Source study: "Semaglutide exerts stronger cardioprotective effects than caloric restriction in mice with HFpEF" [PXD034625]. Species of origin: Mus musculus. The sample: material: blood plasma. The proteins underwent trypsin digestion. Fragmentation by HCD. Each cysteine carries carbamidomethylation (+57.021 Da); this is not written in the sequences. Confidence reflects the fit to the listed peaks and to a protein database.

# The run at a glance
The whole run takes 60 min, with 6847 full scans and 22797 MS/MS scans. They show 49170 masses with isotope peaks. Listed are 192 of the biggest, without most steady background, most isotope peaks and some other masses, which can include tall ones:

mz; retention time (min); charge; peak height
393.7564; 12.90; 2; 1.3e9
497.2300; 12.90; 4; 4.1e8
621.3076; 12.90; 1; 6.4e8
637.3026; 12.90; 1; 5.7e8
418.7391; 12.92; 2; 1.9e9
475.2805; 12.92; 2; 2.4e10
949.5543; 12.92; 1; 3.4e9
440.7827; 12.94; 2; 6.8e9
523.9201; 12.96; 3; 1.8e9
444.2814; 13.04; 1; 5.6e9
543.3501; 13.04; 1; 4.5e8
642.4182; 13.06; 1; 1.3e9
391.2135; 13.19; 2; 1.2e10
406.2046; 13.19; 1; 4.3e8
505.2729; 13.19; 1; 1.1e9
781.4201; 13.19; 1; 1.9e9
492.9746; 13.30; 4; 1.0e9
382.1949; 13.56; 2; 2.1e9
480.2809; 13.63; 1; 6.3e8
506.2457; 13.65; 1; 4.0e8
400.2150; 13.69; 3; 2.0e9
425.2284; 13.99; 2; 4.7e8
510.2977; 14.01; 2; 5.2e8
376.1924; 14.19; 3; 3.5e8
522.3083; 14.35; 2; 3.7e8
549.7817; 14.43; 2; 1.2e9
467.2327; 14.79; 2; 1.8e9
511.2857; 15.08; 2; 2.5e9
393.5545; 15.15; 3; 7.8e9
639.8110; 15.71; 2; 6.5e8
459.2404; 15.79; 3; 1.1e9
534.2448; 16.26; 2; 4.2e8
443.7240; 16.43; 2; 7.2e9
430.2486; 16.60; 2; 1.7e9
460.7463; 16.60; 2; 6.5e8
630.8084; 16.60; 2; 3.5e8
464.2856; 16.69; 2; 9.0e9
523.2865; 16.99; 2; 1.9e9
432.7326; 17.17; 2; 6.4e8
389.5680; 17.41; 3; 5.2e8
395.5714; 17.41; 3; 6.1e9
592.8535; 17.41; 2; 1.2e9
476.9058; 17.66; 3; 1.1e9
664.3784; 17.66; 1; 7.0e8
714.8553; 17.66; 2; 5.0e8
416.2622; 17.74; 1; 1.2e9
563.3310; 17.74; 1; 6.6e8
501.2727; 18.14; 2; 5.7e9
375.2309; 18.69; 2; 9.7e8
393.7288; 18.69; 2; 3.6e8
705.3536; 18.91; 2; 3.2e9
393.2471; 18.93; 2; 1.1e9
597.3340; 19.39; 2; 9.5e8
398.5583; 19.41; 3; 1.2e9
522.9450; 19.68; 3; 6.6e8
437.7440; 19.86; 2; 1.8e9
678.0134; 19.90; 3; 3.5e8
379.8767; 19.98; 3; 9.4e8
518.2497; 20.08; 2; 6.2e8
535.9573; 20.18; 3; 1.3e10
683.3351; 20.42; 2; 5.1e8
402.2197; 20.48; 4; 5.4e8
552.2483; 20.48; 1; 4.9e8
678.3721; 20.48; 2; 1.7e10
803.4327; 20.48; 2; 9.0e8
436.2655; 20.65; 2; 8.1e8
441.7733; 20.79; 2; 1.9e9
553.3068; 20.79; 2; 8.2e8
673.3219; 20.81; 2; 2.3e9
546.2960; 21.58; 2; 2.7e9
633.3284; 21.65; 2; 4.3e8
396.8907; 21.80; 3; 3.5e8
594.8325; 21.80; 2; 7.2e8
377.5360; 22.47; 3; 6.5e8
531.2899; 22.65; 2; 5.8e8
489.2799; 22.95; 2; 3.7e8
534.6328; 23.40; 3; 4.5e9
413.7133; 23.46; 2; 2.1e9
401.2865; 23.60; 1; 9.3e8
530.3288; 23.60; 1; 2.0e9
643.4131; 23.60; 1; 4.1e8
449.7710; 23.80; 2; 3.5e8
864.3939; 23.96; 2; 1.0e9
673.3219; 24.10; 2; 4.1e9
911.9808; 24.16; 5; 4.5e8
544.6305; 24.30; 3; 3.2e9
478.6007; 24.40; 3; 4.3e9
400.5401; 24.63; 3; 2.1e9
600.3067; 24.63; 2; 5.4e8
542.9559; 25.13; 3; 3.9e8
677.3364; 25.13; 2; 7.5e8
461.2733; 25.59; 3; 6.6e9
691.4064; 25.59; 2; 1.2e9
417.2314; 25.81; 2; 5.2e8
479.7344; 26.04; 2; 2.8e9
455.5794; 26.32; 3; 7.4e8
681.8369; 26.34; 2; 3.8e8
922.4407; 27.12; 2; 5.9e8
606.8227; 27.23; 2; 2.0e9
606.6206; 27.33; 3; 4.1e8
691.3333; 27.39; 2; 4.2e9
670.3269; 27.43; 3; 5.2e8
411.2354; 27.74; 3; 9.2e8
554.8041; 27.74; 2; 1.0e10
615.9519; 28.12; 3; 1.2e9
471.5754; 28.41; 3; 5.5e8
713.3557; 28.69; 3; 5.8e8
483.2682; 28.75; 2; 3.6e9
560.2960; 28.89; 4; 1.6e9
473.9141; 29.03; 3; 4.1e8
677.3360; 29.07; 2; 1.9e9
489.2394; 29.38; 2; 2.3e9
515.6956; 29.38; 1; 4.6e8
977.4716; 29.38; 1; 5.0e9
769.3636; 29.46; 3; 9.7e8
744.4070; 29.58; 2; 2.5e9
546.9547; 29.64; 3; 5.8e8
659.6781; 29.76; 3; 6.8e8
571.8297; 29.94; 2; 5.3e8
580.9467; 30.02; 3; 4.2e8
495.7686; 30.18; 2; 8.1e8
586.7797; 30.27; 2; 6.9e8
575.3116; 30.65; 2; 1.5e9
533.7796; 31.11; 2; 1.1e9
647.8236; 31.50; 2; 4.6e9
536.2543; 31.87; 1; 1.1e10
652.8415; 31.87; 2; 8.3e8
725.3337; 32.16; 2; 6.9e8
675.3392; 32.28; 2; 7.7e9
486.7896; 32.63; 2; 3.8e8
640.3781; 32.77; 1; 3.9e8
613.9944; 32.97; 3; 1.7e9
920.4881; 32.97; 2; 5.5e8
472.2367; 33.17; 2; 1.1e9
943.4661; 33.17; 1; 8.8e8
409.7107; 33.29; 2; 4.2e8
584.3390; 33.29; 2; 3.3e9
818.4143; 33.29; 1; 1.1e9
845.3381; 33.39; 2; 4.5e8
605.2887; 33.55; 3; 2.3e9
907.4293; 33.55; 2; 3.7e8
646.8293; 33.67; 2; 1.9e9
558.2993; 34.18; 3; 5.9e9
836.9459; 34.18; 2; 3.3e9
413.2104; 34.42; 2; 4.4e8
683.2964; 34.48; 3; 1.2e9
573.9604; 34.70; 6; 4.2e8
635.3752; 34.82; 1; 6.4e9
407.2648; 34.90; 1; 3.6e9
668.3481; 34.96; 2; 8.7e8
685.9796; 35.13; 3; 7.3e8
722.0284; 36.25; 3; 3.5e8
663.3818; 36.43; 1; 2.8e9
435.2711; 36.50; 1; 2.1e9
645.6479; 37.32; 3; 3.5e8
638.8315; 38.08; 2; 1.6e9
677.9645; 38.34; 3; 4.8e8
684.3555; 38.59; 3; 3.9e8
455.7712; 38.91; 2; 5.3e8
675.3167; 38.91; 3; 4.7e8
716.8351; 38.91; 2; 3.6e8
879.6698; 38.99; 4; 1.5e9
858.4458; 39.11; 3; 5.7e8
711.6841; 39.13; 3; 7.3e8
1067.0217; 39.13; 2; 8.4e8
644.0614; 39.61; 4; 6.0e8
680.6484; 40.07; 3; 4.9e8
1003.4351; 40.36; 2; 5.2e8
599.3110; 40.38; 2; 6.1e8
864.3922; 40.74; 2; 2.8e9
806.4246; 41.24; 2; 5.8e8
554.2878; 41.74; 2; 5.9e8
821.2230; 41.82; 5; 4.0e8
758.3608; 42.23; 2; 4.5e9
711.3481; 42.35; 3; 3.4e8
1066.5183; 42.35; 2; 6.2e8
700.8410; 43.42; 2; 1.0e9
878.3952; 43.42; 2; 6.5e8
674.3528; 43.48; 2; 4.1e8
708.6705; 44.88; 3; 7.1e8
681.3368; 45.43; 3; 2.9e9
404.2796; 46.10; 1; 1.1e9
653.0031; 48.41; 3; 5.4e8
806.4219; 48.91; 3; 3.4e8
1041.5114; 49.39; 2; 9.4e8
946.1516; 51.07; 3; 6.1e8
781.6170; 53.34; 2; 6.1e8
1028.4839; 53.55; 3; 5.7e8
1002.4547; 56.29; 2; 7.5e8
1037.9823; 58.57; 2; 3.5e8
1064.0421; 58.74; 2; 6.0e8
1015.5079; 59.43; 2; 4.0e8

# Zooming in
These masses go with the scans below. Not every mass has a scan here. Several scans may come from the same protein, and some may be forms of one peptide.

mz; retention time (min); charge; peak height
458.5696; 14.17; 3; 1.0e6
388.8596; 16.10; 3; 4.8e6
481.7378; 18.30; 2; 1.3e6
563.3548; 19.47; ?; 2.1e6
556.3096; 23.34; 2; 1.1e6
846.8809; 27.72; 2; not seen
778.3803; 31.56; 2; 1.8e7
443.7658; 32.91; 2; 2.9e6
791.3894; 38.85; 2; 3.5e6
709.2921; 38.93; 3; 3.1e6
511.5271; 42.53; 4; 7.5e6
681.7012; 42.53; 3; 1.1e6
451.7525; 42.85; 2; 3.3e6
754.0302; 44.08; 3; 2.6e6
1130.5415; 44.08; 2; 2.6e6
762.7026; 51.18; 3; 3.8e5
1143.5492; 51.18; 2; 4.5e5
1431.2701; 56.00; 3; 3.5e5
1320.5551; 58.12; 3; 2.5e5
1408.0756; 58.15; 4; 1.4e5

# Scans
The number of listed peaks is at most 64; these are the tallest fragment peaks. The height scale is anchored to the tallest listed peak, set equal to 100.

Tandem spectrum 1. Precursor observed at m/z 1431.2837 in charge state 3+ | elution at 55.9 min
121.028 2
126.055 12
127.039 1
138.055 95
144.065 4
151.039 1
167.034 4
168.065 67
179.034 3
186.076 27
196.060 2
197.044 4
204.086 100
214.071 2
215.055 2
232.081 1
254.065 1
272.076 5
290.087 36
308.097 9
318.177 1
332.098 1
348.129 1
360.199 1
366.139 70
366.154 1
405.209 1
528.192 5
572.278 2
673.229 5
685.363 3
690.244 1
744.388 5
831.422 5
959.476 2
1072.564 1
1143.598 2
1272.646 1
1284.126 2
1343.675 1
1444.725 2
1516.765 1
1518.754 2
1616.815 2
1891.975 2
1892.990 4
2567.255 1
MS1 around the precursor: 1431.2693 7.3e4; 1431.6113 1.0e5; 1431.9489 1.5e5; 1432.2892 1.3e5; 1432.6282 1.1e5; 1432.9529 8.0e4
Call: none found

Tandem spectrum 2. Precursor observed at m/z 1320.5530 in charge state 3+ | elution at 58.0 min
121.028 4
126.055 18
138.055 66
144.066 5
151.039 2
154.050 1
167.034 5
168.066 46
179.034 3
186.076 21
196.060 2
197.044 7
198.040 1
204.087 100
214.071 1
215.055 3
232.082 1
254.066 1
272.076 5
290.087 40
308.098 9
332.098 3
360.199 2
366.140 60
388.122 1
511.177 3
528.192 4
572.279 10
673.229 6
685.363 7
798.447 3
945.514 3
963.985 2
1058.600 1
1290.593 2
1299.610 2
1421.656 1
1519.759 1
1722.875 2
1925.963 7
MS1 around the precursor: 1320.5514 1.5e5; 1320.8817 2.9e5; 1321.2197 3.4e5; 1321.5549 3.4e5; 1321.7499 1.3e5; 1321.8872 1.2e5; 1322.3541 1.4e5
Call: YTGN[Glycan:HexNAc4Hex5NeuGc2]ASALFILPDQGR
Posterior probability: 0.90
Runners-up: -
Source protein: Serine protease inhibitor A3M (Serpina3m, Q03734) (or a close relative)
Fragment ions:
- 204.087: oxonium HexNAc
- 138.055: oxonium HexNAc fragment
- 366.140: oxonium HexHexNAc
- 168.066: oxonium HexNAc-2H2O
- 290.087: oxonium NeuGc-H2O
- 186.076: oxonium HexNAc-H2O
- 572.279: y5
- 308.098: oxonium NeuGc
- 1925.963: Y1
- 685.363: y6
- 144.066: oxonium HexNAc fragment
- 528.192: oxonium Hex2HexNAc
- 945.514: y8
- 798.447: y7
- 360.199: y3
- 1722.875: Y0
- 1058.600: y9

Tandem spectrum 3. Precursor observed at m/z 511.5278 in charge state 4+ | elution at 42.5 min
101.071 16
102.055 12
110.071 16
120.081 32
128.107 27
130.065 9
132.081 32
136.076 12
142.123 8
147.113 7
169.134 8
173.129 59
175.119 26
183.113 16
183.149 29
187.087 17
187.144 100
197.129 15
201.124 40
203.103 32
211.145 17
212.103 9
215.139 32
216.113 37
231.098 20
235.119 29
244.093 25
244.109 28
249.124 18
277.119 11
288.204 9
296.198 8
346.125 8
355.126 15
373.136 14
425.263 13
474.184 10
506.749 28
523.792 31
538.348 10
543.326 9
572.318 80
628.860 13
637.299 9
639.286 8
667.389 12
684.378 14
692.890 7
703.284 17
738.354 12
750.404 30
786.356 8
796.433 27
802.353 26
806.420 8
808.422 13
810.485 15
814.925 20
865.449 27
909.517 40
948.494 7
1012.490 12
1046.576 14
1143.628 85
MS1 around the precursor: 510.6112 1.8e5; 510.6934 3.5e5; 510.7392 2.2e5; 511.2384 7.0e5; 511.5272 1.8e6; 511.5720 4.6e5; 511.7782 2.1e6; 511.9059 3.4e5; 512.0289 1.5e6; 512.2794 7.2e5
Call: VTLTEDQLPHLEEIHIR
Posterior probability: 0.99
Runners-up: -
Source protein: A disintegrin and metalloproteinase with thrombospondin motifs 13 (Adamts13, Q769J6)
Fragment ions:
- 187.144: int TL-CO
- 1143.628: y9
- 572.318: y9 2+
- 173.129: a2
- 201.124: b2
- 909.517: y7
- 203.103: int TE-CO
- 215.139: int TL
- 523.792: y8 2+
- 750.404: y12 2+
- 235.119: int PH
- 183.149: int LP-CO
- 796.433: y6
- 865.449: y14 2+
- 175.119: y1
- 244.093: int DQ
- 814.925: y13 2+
- 231.098: int TE
- 211.145: int LP
- 101.071: imm(Q)
- 110.071: imm(H)
- 183.113: b2-H2O
- 355.126: int EDQ-H2O
- 197.129: int TL-H2O
- 373.136: int EDQ
- 1046.576: y8
- 684.378: y11-NH3 2+
- 628.860: y10 2+
- 425.263: y3
- 102.055: imm(E)
- 667.389: y5
- 474.184: int TEDQ
- 538.348: y4
- 288.204: y2
- 346.125: int TED
- 296.198: b3-H2O
- 692.890: y11 2+

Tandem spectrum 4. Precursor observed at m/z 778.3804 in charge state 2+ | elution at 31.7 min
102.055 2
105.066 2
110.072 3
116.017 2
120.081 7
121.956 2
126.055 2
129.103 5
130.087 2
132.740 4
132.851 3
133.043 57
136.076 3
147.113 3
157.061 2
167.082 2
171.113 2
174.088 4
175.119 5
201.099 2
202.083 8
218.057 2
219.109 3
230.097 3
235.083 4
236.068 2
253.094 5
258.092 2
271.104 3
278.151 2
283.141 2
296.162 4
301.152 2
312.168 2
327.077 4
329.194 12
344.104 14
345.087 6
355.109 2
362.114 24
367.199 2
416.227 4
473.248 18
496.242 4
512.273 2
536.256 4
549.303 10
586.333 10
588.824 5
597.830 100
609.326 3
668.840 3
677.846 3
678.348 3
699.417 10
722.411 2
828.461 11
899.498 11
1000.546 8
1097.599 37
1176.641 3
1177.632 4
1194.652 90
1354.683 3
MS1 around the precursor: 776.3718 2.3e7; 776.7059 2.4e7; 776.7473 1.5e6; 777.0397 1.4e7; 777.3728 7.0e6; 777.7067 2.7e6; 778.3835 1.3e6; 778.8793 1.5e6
Call: NSCPPTAELLGSPGR
Posterior probability: 0.99
Runners-up: -
Source protein: Glutathione peroxidase 3 (Gpx3, P46412)
Fragment ions:
- 597.830: y12 2+
- 1194.652: y12
- 133.043: imm(C(cam))
- 1097.599: y11
- 362.114: b3
- 473.248: y5
- 344.104: b3-H2O
- 329.194: y3
- 828.461: y8
- 899.498: y9
- 699.417: y7
- 586.333: y6
- 549.303: y11 2+
- 202.083: b2
- 1000.546: y10
- 345.087: b3-NH3
- 588.824: y12-H2O 2+
- 175.119: y1
- 416.227: y4
- 174.088: a2
- 1177.632: y12-NH3
- 496.242: int PPTAE
- 296.162: int PPT
- 678.348: y13 2+ M+1
- 677.846: y13 2+
- 609.326: int PPTAEL
- 230.097: int CP-CO
- 668.840: y13-H2O 2+
- 1354.683: y13
- 1176.641: y12-H2O
- 102.055: imm(E)
- 367.199: int PPTA
- 312.168: y3-NH3
- 278.151: int PPT-H2O
- 171.113: int LG
- 512.273: int PTAEL
- 258.092: int CP

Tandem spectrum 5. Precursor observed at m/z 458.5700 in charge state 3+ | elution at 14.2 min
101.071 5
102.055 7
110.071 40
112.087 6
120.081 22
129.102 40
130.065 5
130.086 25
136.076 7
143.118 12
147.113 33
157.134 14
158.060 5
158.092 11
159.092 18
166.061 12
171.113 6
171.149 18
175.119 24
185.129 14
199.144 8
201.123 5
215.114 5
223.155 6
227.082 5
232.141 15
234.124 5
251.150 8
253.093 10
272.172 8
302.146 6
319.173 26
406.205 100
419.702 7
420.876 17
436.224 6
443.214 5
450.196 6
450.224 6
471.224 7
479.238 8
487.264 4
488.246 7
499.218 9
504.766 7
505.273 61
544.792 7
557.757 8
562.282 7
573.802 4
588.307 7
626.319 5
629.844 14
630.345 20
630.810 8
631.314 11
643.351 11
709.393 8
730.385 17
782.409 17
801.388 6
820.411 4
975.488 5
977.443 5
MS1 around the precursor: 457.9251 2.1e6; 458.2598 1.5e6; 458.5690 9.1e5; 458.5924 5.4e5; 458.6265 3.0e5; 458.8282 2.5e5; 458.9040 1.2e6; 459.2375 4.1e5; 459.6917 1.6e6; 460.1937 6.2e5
Call: IHDIRW[Oxidation]NFEK
Posterior probability: 0.35
Runners-up: -
Source protein: Glutathione peroxidase 3 (Gpx3, P46412), if the peptide is right
Fragment ions:
- 110.071: imm(H)
- 129.102: y1-H2O
- 147.113: y1
- 130.086: y1-NH3
- 120.081: imm(F)
- 159.092: imm(W)
- 420.876: y9 3+
- 631.314: y9 2+ M+1
- 251.150: b2
- 630.810: y9 2+
- 504.766: y7 2+
- 102.055: imm(E)
- 562.282: y8 2+
- 112.087: imm(R-NH3)
- 223.155: a2
- 820.411: b6-NH3

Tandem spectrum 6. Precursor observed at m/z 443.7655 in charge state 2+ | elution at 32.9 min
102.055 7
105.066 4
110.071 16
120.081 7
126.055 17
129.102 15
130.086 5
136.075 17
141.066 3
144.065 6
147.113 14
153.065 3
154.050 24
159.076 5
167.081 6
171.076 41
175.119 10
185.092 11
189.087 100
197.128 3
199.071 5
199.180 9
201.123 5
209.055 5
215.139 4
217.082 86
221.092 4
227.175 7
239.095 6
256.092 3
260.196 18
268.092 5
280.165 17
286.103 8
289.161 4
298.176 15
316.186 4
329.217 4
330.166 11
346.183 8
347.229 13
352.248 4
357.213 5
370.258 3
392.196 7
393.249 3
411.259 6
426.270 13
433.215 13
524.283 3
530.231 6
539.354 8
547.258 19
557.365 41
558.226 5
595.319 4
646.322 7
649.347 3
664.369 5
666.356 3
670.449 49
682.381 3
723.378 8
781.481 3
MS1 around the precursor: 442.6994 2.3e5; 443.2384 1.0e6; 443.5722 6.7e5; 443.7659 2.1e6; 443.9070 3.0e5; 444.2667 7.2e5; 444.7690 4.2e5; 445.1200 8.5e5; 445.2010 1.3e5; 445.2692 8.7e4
Call: SEILPSLK
Posterior probability: 0.98
Runners-up: -
Source protein: Glutathione peroxidase 3 (Gpx3, P46412)
Fragment ions:
- 189.087: a2
- 217.082: b2
- 670.449: y6
- 557.365: y5
- 260.196: y2
- 280.165: int LPS-H2O
- 298.176: int LPS
- 129.102: y1-H2O
- 147.113: y1
- 426.270: y4-H2O
- 347.229: y3
- 330.166: b3
- 185.092: int PS
- 199.180: int IL-CO
- 539.354: y5-H2O
- 227.175: int IL
- 102.055: imm(E)
- 167.081: int PS-H2O
- 411.259: int ILPS
- 199.071: b2-H2O
- 201.123: int SL
- 130.086: y1-NH3
- 329.217: y3-H2O
- 781.481: y7-H2O

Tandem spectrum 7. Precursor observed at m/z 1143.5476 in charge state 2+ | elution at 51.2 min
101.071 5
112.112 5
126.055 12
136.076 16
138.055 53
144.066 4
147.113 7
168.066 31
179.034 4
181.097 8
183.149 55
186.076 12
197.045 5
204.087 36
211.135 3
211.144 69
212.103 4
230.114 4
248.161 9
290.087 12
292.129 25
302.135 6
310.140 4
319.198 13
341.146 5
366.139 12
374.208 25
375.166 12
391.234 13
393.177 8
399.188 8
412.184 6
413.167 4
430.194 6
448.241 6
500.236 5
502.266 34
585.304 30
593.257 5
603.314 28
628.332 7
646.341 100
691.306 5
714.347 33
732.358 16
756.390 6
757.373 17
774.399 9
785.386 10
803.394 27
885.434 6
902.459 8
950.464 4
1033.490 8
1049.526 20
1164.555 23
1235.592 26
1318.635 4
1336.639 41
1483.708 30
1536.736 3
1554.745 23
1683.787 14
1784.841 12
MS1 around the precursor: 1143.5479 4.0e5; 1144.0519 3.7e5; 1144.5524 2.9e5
Call: [Delta:H(2)C(2)]-ALYQTEAFTADFQQPTEATK
Posterior probability: 0.85
Runners-up: -
Source protein: Serine protease inhibitor A3M (Serpina3m, Q03734)
Fragment ions:
- 646.341: y6
- 211.144: b2
- 183.149: a2
- 1336.639: y12
- 502.266: b4
- 714.347: b6-H2O
- 1483.708: y13
- 585.304: b5-H2O
- 603.314: b5
- 803.394: b7
- 1235.592: y11
- 292.129: int YQ
- 374.208: b3
- 1164.555: y10
- 1554.745: y14
- 1049.526: y9
- 757.373: y7-NH3
- 136.076: imm(Y)
- 732.358: b6
- 1683.787: y15
- 319.198: y3
- 375.166: int YQT-H2O
- 1784.841: y16
- 785.386: b7-H2O
- 774.399: y7
- 248.161: y2
- 902.459: y8
- 399.188: int PTEA
- 393.177: int YQT
- 147.113: y1
- 628.332: y6-H2O
- 448.241: y4
- 756.390: y7-H2O
- 430.194: int QTEA
- 885.434: y8-NH3
- 302.135: int TEA
- 500.236: int PTEAT
- 101.071: imm(Q)
- 230.114: int QT
- 950.464: b8
- 212.103: int QT-H2O
- 1318.635: y12-H2O
- 1536.736: y14-H2O

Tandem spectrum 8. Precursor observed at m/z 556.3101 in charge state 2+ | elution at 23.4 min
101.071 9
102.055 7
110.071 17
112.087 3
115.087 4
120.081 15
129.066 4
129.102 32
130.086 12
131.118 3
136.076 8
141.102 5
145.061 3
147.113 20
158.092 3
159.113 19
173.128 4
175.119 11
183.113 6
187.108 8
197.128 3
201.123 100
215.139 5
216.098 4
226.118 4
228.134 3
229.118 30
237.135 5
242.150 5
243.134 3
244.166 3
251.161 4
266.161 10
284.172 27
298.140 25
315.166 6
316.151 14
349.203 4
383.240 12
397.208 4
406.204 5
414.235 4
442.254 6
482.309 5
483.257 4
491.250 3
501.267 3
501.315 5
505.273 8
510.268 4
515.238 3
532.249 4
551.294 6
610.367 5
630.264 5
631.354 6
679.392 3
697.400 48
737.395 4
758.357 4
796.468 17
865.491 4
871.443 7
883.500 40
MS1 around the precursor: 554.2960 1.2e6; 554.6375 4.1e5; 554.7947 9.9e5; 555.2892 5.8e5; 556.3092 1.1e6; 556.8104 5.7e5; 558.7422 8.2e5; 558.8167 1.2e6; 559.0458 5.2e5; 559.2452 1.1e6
Call: DLSVSQVVHK
Posterior probability: 0.99
Runners-up: -
Source protein: Serine protease inhibitor A3M (Serpina3m, Q03734)
Fragment ions:
- 201.123: a2
- 697.400: y6
- 883.500: y8
- 129.102: y1-H2O
- 229.118: b2
- 284.172: y2
- 298.140: b3-H2O
- 147.113: y1
- 159.113: int SV-CO
- 796.468: y7
- 110.071: imm(H)
- 316.151: b3
- 130.086: y1-NH3
- 383.240: y3
- 266.161: y2-H2O
- 101.071: imm(Q)
- 187.108: int SV
- 315.166: int VSQ
- 442.254: y8 2+
- 237.135: int VH
- 482.309: y4
- 610.367: y5
- 483.257: b9 2+
- 865.491: y8-H2O
- 216.098: int SQ
- 349.203: y6 2+
- 397.208: b4-H2O
- 414.235: int VSQV
- 679.392: y6-H2O
- 228.134: int QV

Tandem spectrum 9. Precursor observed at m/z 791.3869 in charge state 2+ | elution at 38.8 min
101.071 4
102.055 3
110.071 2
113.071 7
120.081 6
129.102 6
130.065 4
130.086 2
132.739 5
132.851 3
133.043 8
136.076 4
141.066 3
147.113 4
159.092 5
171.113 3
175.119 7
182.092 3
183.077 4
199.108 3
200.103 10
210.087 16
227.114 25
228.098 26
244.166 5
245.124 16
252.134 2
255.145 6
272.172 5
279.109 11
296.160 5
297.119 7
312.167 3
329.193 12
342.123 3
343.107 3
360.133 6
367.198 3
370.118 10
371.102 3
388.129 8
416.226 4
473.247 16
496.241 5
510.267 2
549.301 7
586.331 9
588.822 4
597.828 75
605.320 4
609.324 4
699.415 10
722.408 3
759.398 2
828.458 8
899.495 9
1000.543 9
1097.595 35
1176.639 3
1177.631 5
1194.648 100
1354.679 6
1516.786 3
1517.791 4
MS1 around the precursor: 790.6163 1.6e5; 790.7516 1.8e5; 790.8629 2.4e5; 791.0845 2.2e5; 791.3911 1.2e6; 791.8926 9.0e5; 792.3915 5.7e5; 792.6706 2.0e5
Compared with scan 4, the neutral mass is about 26.01 Da heavier. The peaks in common include that scan's y8, y9, y10, y11, y11 2+, y12, y12 2+ and y13. Moved by the same mass: scan 4's b2 to 228.098, b3 to 388.129.
Call: [Delta:H(2)C(2)]-NSCPPTAELLGSPGR
Posterior probability: 0.85
Runners-up: -
Source protein: Glutathione peroxidase 3 (Gpx3, P46412)
Fragment ions:
- 1194.648: y12
- 597.828: y12 2+
- 1097.595: y11
- 228.098: b2
- 210.087: b2-H2O
- 473.247: y5
- 329.193: y3
- 370.118: b3-H2O
- 699.415: y7
- 200.103: a2
- 586.331: y6
- 899.495: y9
- 1000.543: y10
- 133.043: imm(C(cam))
- 828.458: y8
- 388.129: b3
- 549.301: y11 2+
- 175.119: y1
- 113.071: a1
- 1354.679: y13
- 360.133: a3
- 496.241: int PPTAE
- 1177.631: y12-NH3
- 296.160: int PPT
- 416.226: y4
- 588.822: y12-H2O 2+
- 609.324: int PPTAEL
- 141.066: b1
- 199.108: int PT
- 1176.639: y12-H2O
- 371.102: b3-NH3
- 367.198: int PPTA
- 102.055: imm(E)
- 171.113: int LG
- 312.167: y3-NH3

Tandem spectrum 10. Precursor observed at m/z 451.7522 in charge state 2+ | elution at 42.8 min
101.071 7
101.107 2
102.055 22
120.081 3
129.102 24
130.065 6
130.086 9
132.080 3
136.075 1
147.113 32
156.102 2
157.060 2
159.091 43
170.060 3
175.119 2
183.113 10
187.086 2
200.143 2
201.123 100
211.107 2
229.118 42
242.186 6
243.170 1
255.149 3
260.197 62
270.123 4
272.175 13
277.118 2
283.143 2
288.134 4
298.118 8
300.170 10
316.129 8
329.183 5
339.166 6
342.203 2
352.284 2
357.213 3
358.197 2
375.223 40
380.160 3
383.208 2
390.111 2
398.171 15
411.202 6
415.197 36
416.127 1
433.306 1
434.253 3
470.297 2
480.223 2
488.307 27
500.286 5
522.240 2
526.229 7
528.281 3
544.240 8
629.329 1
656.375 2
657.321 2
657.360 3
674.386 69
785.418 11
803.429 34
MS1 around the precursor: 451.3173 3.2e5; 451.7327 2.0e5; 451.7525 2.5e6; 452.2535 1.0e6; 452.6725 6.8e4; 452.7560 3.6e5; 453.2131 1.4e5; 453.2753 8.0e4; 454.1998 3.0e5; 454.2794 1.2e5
Call: VEWLDLK
Posterior probability: 0.99
Runners-up: -
Source protein: Butyrophilin-like protein 10 (Btnl10, Q9JK39)
Fragment ions:
- 201.123: a2
- 674.386: y5
- 260.197: y2
- 159.091: imm(W)
- 229.118: b2
- 375.223: y3
- 415.197: b3
- 803.429: y6
- 147.113: y1
- 488.307: y4
- 129.102: y1-H2O
- 102.055: imm(E)
- 272.175: int WL-CO
- 785.418: y6-H2O
- 300.170: int WL
- 130.086: y1-NH3
- 316.129: int EW
- 298.118: int EW-H2O
- 544.240: int EWLD
- 242.186: y2-H2O
- 329.183: y5-NH3 2+
- 500.286: a4
- 288.134: int EW-CO
- 357.213: y3-H2O
- 528.281: b4
- 657.360: y5-NH3
- 211.107: b2-H2O
- 342.203: int LDL
- 101.107: imm(K)
- 358.197: y3-NH3
- 656.375: y5-H2O
- 470.297: y4-H2O
- 243.170: y2-NH3

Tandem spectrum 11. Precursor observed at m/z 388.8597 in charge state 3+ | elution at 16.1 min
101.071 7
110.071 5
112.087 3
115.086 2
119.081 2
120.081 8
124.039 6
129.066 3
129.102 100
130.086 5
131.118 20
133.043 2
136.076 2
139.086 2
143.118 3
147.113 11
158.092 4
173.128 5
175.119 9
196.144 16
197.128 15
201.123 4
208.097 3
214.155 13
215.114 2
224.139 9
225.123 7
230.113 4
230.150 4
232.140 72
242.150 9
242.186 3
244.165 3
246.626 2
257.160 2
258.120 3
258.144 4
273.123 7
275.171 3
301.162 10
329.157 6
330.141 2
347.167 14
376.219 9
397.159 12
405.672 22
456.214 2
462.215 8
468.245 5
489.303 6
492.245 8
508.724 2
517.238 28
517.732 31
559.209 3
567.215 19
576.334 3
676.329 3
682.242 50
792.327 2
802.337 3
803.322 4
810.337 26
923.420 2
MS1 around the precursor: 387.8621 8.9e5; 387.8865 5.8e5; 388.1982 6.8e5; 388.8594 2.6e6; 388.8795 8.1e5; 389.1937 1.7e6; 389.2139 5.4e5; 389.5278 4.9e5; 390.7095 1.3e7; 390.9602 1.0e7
Call: unknown

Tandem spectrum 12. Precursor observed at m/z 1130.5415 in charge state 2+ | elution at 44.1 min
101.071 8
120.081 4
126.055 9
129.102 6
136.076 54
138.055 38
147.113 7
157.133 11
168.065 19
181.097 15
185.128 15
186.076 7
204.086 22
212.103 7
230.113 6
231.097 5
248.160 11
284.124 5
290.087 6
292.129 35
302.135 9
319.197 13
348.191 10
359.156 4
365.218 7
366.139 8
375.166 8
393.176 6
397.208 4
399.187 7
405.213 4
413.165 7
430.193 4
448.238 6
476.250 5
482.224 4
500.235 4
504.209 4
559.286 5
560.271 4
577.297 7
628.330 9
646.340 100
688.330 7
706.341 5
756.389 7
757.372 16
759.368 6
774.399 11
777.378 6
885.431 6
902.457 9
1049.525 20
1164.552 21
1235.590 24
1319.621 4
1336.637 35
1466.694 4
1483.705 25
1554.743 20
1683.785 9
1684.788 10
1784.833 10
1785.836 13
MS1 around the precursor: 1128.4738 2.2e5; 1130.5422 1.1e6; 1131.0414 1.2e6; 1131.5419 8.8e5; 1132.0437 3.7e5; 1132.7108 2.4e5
Compared with scan 7, the neutral mass is about 26.01 Da lighter. Recurring here: scan 7's y9, y10, y11, y12, y13, y14, y15 and y16. Moved by the same mass: that scan's b2 to 185.128, b3 to 348.191, b4 to 476.250, b5 to 577.297, b6 to 706.341.
Call: ALYQTEAFTADFQQPTEATK
Posterior probability: 0.99
Runners-up: -
Source protein: Serine protease inhibitor A3M (Serpina3m, Q03734)
Fragment ions:
- 646.340: y6
- 136.076: imm(Y)
- 292.129: int YQ
- 1336.637: y12
- 1483.705: y13
- 1235.590: y11
- 1164.552: y10
- 1049.525: y9
- 1554.743: y14
- 757.372: y7-NH3
- 185.128: b2
- 319.197: y3
- 1785.836: y16 M+1
- 248.160: y2
- 774.399: y7
- 157.133: a2
- 1784.833: y16
- 1684.788: y15 M+1
- 348.191: b3
- 302.135: int TEA
- 902.457: y8
- 1683.785: y15
- 628.330: y6-H2O
- 375.166: int YQT-H2O
- 101.071: imm(Q)
- 756.389: y7-H2O
- 147.113: y1
- 212.103: int QT-H2O
- 577.297: b5
- 399.187: int PTEA
- 688.330: b6-H2O
- 230.113: int QT
- 759.368: b7-H2O
- 777.378: b7
- 885.431: y8-NH3
- 448.238: y4
- 129.102: y1-H2O
- 393.176: int YQT
- 476.250: b4
- 284.124: int TEA-H2O
- 706.341: b6
- 231.097: int TE
- 559.286: b5-H2O
- 500.235: int PTEAT
- 560.271: b5-NH3
- 430.193: int QTEA
- 405.213: int LYQ
- 1319.621: y12-NH3
- 120.081: imm(F)
- 359.156: int QTE

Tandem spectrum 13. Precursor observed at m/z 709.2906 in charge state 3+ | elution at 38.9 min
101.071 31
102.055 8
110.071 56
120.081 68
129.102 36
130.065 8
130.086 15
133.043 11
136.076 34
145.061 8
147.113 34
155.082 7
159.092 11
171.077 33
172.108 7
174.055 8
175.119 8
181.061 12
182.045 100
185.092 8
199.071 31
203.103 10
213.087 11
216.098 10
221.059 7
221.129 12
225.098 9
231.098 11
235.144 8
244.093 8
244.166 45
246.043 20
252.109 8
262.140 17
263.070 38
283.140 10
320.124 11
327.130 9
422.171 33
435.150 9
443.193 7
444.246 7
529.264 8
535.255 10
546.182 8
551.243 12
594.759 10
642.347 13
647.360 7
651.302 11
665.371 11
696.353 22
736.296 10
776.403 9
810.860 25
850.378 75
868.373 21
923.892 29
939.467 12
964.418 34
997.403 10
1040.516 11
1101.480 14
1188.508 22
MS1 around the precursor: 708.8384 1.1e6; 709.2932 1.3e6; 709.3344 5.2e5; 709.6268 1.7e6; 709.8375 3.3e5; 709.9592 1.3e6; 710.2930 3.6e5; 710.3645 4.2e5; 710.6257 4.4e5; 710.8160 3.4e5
Call: DM[Oxidation]QDGFDISHNPW[Dioxidation]ICDK
Posterior probability: 0.90
Runners-up: -
Source protein: Leucine-rich HEV glycoprotein (Lrg1, Q91XL1)
Fragment ions:
- 850.378: y6
- 120.081: imm(F)
- 110.071: imm(H)
- 263.070: b2
- 129.102: y1-H2O
- 964.418: y7
- 147.113: y1
- 422.171: y3
- 101.071: imm(Q)
- 199.071: b2-CH4SO
- 923.892: y15-NH3 2+
- 810.860: y13 2+
- 1188.508: y9
- 868.373: y14 2+
- 262.140: y2
- 130.086: y1-NH3
- 1101.480: y8
- 551.243: y8 2+
- 320.124: int DGF
- 651.302: y10 2+
- 133.043: imm(C(cam))
- 159.092: imm(W)
- 997.403: y16-NH3 2+
- 736.296: y5-NH3
- 594.759: y9 2+
- 535.255: y4
- 216.098: int QD-CO
- 435.150: int DGFD
- 327.130: b3-CH4SO
- 225.098: int SH
- 244.093: int QD
- 252.109: int HN

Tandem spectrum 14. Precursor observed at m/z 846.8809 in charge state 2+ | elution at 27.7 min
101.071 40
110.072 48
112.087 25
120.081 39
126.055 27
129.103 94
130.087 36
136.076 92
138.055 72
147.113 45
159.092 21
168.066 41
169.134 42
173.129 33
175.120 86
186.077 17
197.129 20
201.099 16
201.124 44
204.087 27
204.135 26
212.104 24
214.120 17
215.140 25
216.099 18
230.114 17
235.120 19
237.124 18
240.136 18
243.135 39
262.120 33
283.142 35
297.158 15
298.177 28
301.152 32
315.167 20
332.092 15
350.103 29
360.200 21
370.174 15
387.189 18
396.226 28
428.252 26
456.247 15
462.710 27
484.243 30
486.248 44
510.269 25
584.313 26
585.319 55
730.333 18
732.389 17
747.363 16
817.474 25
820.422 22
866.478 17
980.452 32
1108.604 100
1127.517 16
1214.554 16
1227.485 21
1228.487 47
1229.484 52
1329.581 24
Call: VTYDSFCSNGASSIGK
Posterior probability: 0.99
Runners-up: -
Source protein: Integrin beta-2 (Itgb2, P11835)
Fragment ions:
- 129.103: y1-H2O
- 136.076: imm(Y)
- 147.113: y1
- 201.124: b2
- 120.081: imm(F)
- 130.087: y1-NH3
- 173.129: a2
- 980.452: y10
- 204.135: y2
- 1329.581: y13
- 820.422: y9
- 216.099: int GAS
- 1214.554: y12
- 1127.517: y11

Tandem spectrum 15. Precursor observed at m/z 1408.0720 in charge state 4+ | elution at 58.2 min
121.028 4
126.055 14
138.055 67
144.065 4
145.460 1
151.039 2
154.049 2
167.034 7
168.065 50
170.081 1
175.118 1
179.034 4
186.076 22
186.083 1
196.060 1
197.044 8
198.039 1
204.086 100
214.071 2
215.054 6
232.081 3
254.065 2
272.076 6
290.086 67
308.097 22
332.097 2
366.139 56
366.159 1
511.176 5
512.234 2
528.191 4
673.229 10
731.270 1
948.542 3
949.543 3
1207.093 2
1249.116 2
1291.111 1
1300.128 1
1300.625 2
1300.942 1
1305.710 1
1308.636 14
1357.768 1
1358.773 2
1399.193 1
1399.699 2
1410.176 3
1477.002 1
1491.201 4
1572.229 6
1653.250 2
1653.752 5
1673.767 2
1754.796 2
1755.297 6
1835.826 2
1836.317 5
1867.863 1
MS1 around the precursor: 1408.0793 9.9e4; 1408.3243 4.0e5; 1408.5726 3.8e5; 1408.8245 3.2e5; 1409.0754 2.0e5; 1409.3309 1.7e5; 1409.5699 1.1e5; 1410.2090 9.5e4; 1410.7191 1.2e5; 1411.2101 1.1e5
Call: no peptide assigned

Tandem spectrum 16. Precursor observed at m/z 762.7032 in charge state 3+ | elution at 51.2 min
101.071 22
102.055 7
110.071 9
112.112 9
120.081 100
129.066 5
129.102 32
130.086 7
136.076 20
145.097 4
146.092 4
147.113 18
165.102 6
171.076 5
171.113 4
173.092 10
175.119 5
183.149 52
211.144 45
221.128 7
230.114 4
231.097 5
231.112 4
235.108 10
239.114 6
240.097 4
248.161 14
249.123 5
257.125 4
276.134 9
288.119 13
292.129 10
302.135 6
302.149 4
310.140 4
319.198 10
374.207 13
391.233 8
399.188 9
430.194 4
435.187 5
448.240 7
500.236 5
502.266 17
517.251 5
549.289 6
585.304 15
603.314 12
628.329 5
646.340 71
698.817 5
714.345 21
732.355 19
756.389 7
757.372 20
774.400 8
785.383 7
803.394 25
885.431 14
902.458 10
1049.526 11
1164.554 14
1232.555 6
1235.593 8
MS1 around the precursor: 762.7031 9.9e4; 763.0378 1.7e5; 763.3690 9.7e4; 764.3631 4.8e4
Same neutral mass as scan 7, at another charge and at about the same time. The peaks in common include scan 7's y3, y4, y6, y7, y8, y9, y10 and y11.
Call: [Delta:H(2)C(2)]-ALYQTEAFTADFQQPTEATK
Posterior probability: 0.85
Runners-up: -
Source protein: Serine protease inhibitor A3M (Serpina3m, Q03734)
Fragment ions:
- 120.081: imm(F)
- 646.340: y6
- 183.149: a2
- 211.144: b2
- 129.102: y1-H2O
- 803.394: b7
- 101.071: imm(Q)
- 714.345: b6-H2O
- 757.372: y7-NH3
- 136.076: imm(Y)
- 732.355: b6
- 147.113: y1
- 502.266: b4
- 585.304: b5-H2O
- 248.161: y2
- 1164.554: y10
- 885.431: y8-NH3
- 374.207: b3
- 288.119: int TAD
- 603.314: b5
- 1049.526: y9
- 292.129: int YQ
- 902.458: y8
- 173.092: int TA
- 319.198: y3
- 276.134: int FQ
- 399.188: int PTEA
- 774.400: y7
- 1235.593: y11
- 130.086: y1-NH3
- 102.055: imm(E)
- 756.389: y7-H2O
- 785.383: b7-H2O
- 448.240: y4
- 221.128: int FT-CO
- 302.135: int TEA
- 549.289: y5
- 628.329: y6-H2O
- 231.097: int TE
- 249.123: int FT
- 500.236: int PTEAT
- 435.187: int FTAD
- 230.114: int QT
- 430.194: int QTEA
- 231.112: int FT-H2O
- 145.097: int TA-CO
- 257.125: int QQ

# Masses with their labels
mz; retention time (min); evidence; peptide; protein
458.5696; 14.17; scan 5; IHDIRW[Oxidation]NFEK (only a guess); Gpx3, if the peptide is right
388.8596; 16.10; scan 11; not assigned; -
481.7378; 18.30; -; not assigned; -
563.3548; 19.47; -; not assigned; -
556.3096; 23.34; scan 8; DLSVSQVVHK; Serpina3m
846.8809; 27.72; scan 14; VTYDSFCSNGASSIGK; Itgb2
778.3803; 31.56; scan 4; NSCPPTAELLGSPGR; Gpx3
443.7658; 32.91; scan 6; SEILPSLK; Gpx3
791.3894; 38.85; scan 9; [Delta:H(2)C(2)]-NSCPPTAELLGSPGR; Gpx3
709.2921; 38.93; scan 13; DM[Oxidation]QDGFDISHNPW[Dioxidation]ICDK; Lrg1
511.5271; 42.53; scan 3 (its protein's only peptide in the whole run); VTLTEDQLPHLEEIHIR; Adamts13 (rests on one peptide)
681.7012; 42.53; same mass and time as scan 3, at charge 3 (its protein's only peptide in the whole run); VTLTEDQLPHLEEIHIR; Adamts13 (rests on one peptide)
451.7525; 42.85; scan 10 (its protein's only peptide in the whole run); VEWLDLK; Btnl10 (rests on one peptide)
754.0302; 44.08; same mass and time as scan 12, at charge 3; ALYQTEAFTADFQQPTEATK; Serpina3m
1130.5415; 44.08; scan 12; ALYQTEAFTADFQQPTEATK; Serpina3m
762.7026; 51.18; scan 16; [Delta:H(2)C(2)]-ALYQTEAFTADFQQPTEATK; Serpina3m
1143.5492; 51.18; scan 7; [Delta:H(2)C(2)]-ALYQTEAFTADFQQPTEATK; Serpina3m
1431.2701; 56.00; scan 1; not assigned; -
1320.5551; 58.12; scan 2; YTGN[Glycan:HexNAc4Hex5NeuGc2]ASALFILPDQGR; Serpina3m (or a close relative)
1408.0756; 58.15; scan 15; not assigned; -

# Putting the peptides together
- Scans 2, 7, 8, 12 and 16: 3 peptides of Serine protease inhibitor A3M (Serpina3m, Q03734). These scans cover residues 157-176, 266-281 and 349-358 of its 418 residues. 1 of the peptides could also come from a close relative.
- Scans 4, 6 and 9: 2 peptides of Glutathione peroxidase 3 (Gpx3, P46412). These scans cover residues 113-120 and 154-168 of its 226 residues. Scan 5 may belong here too.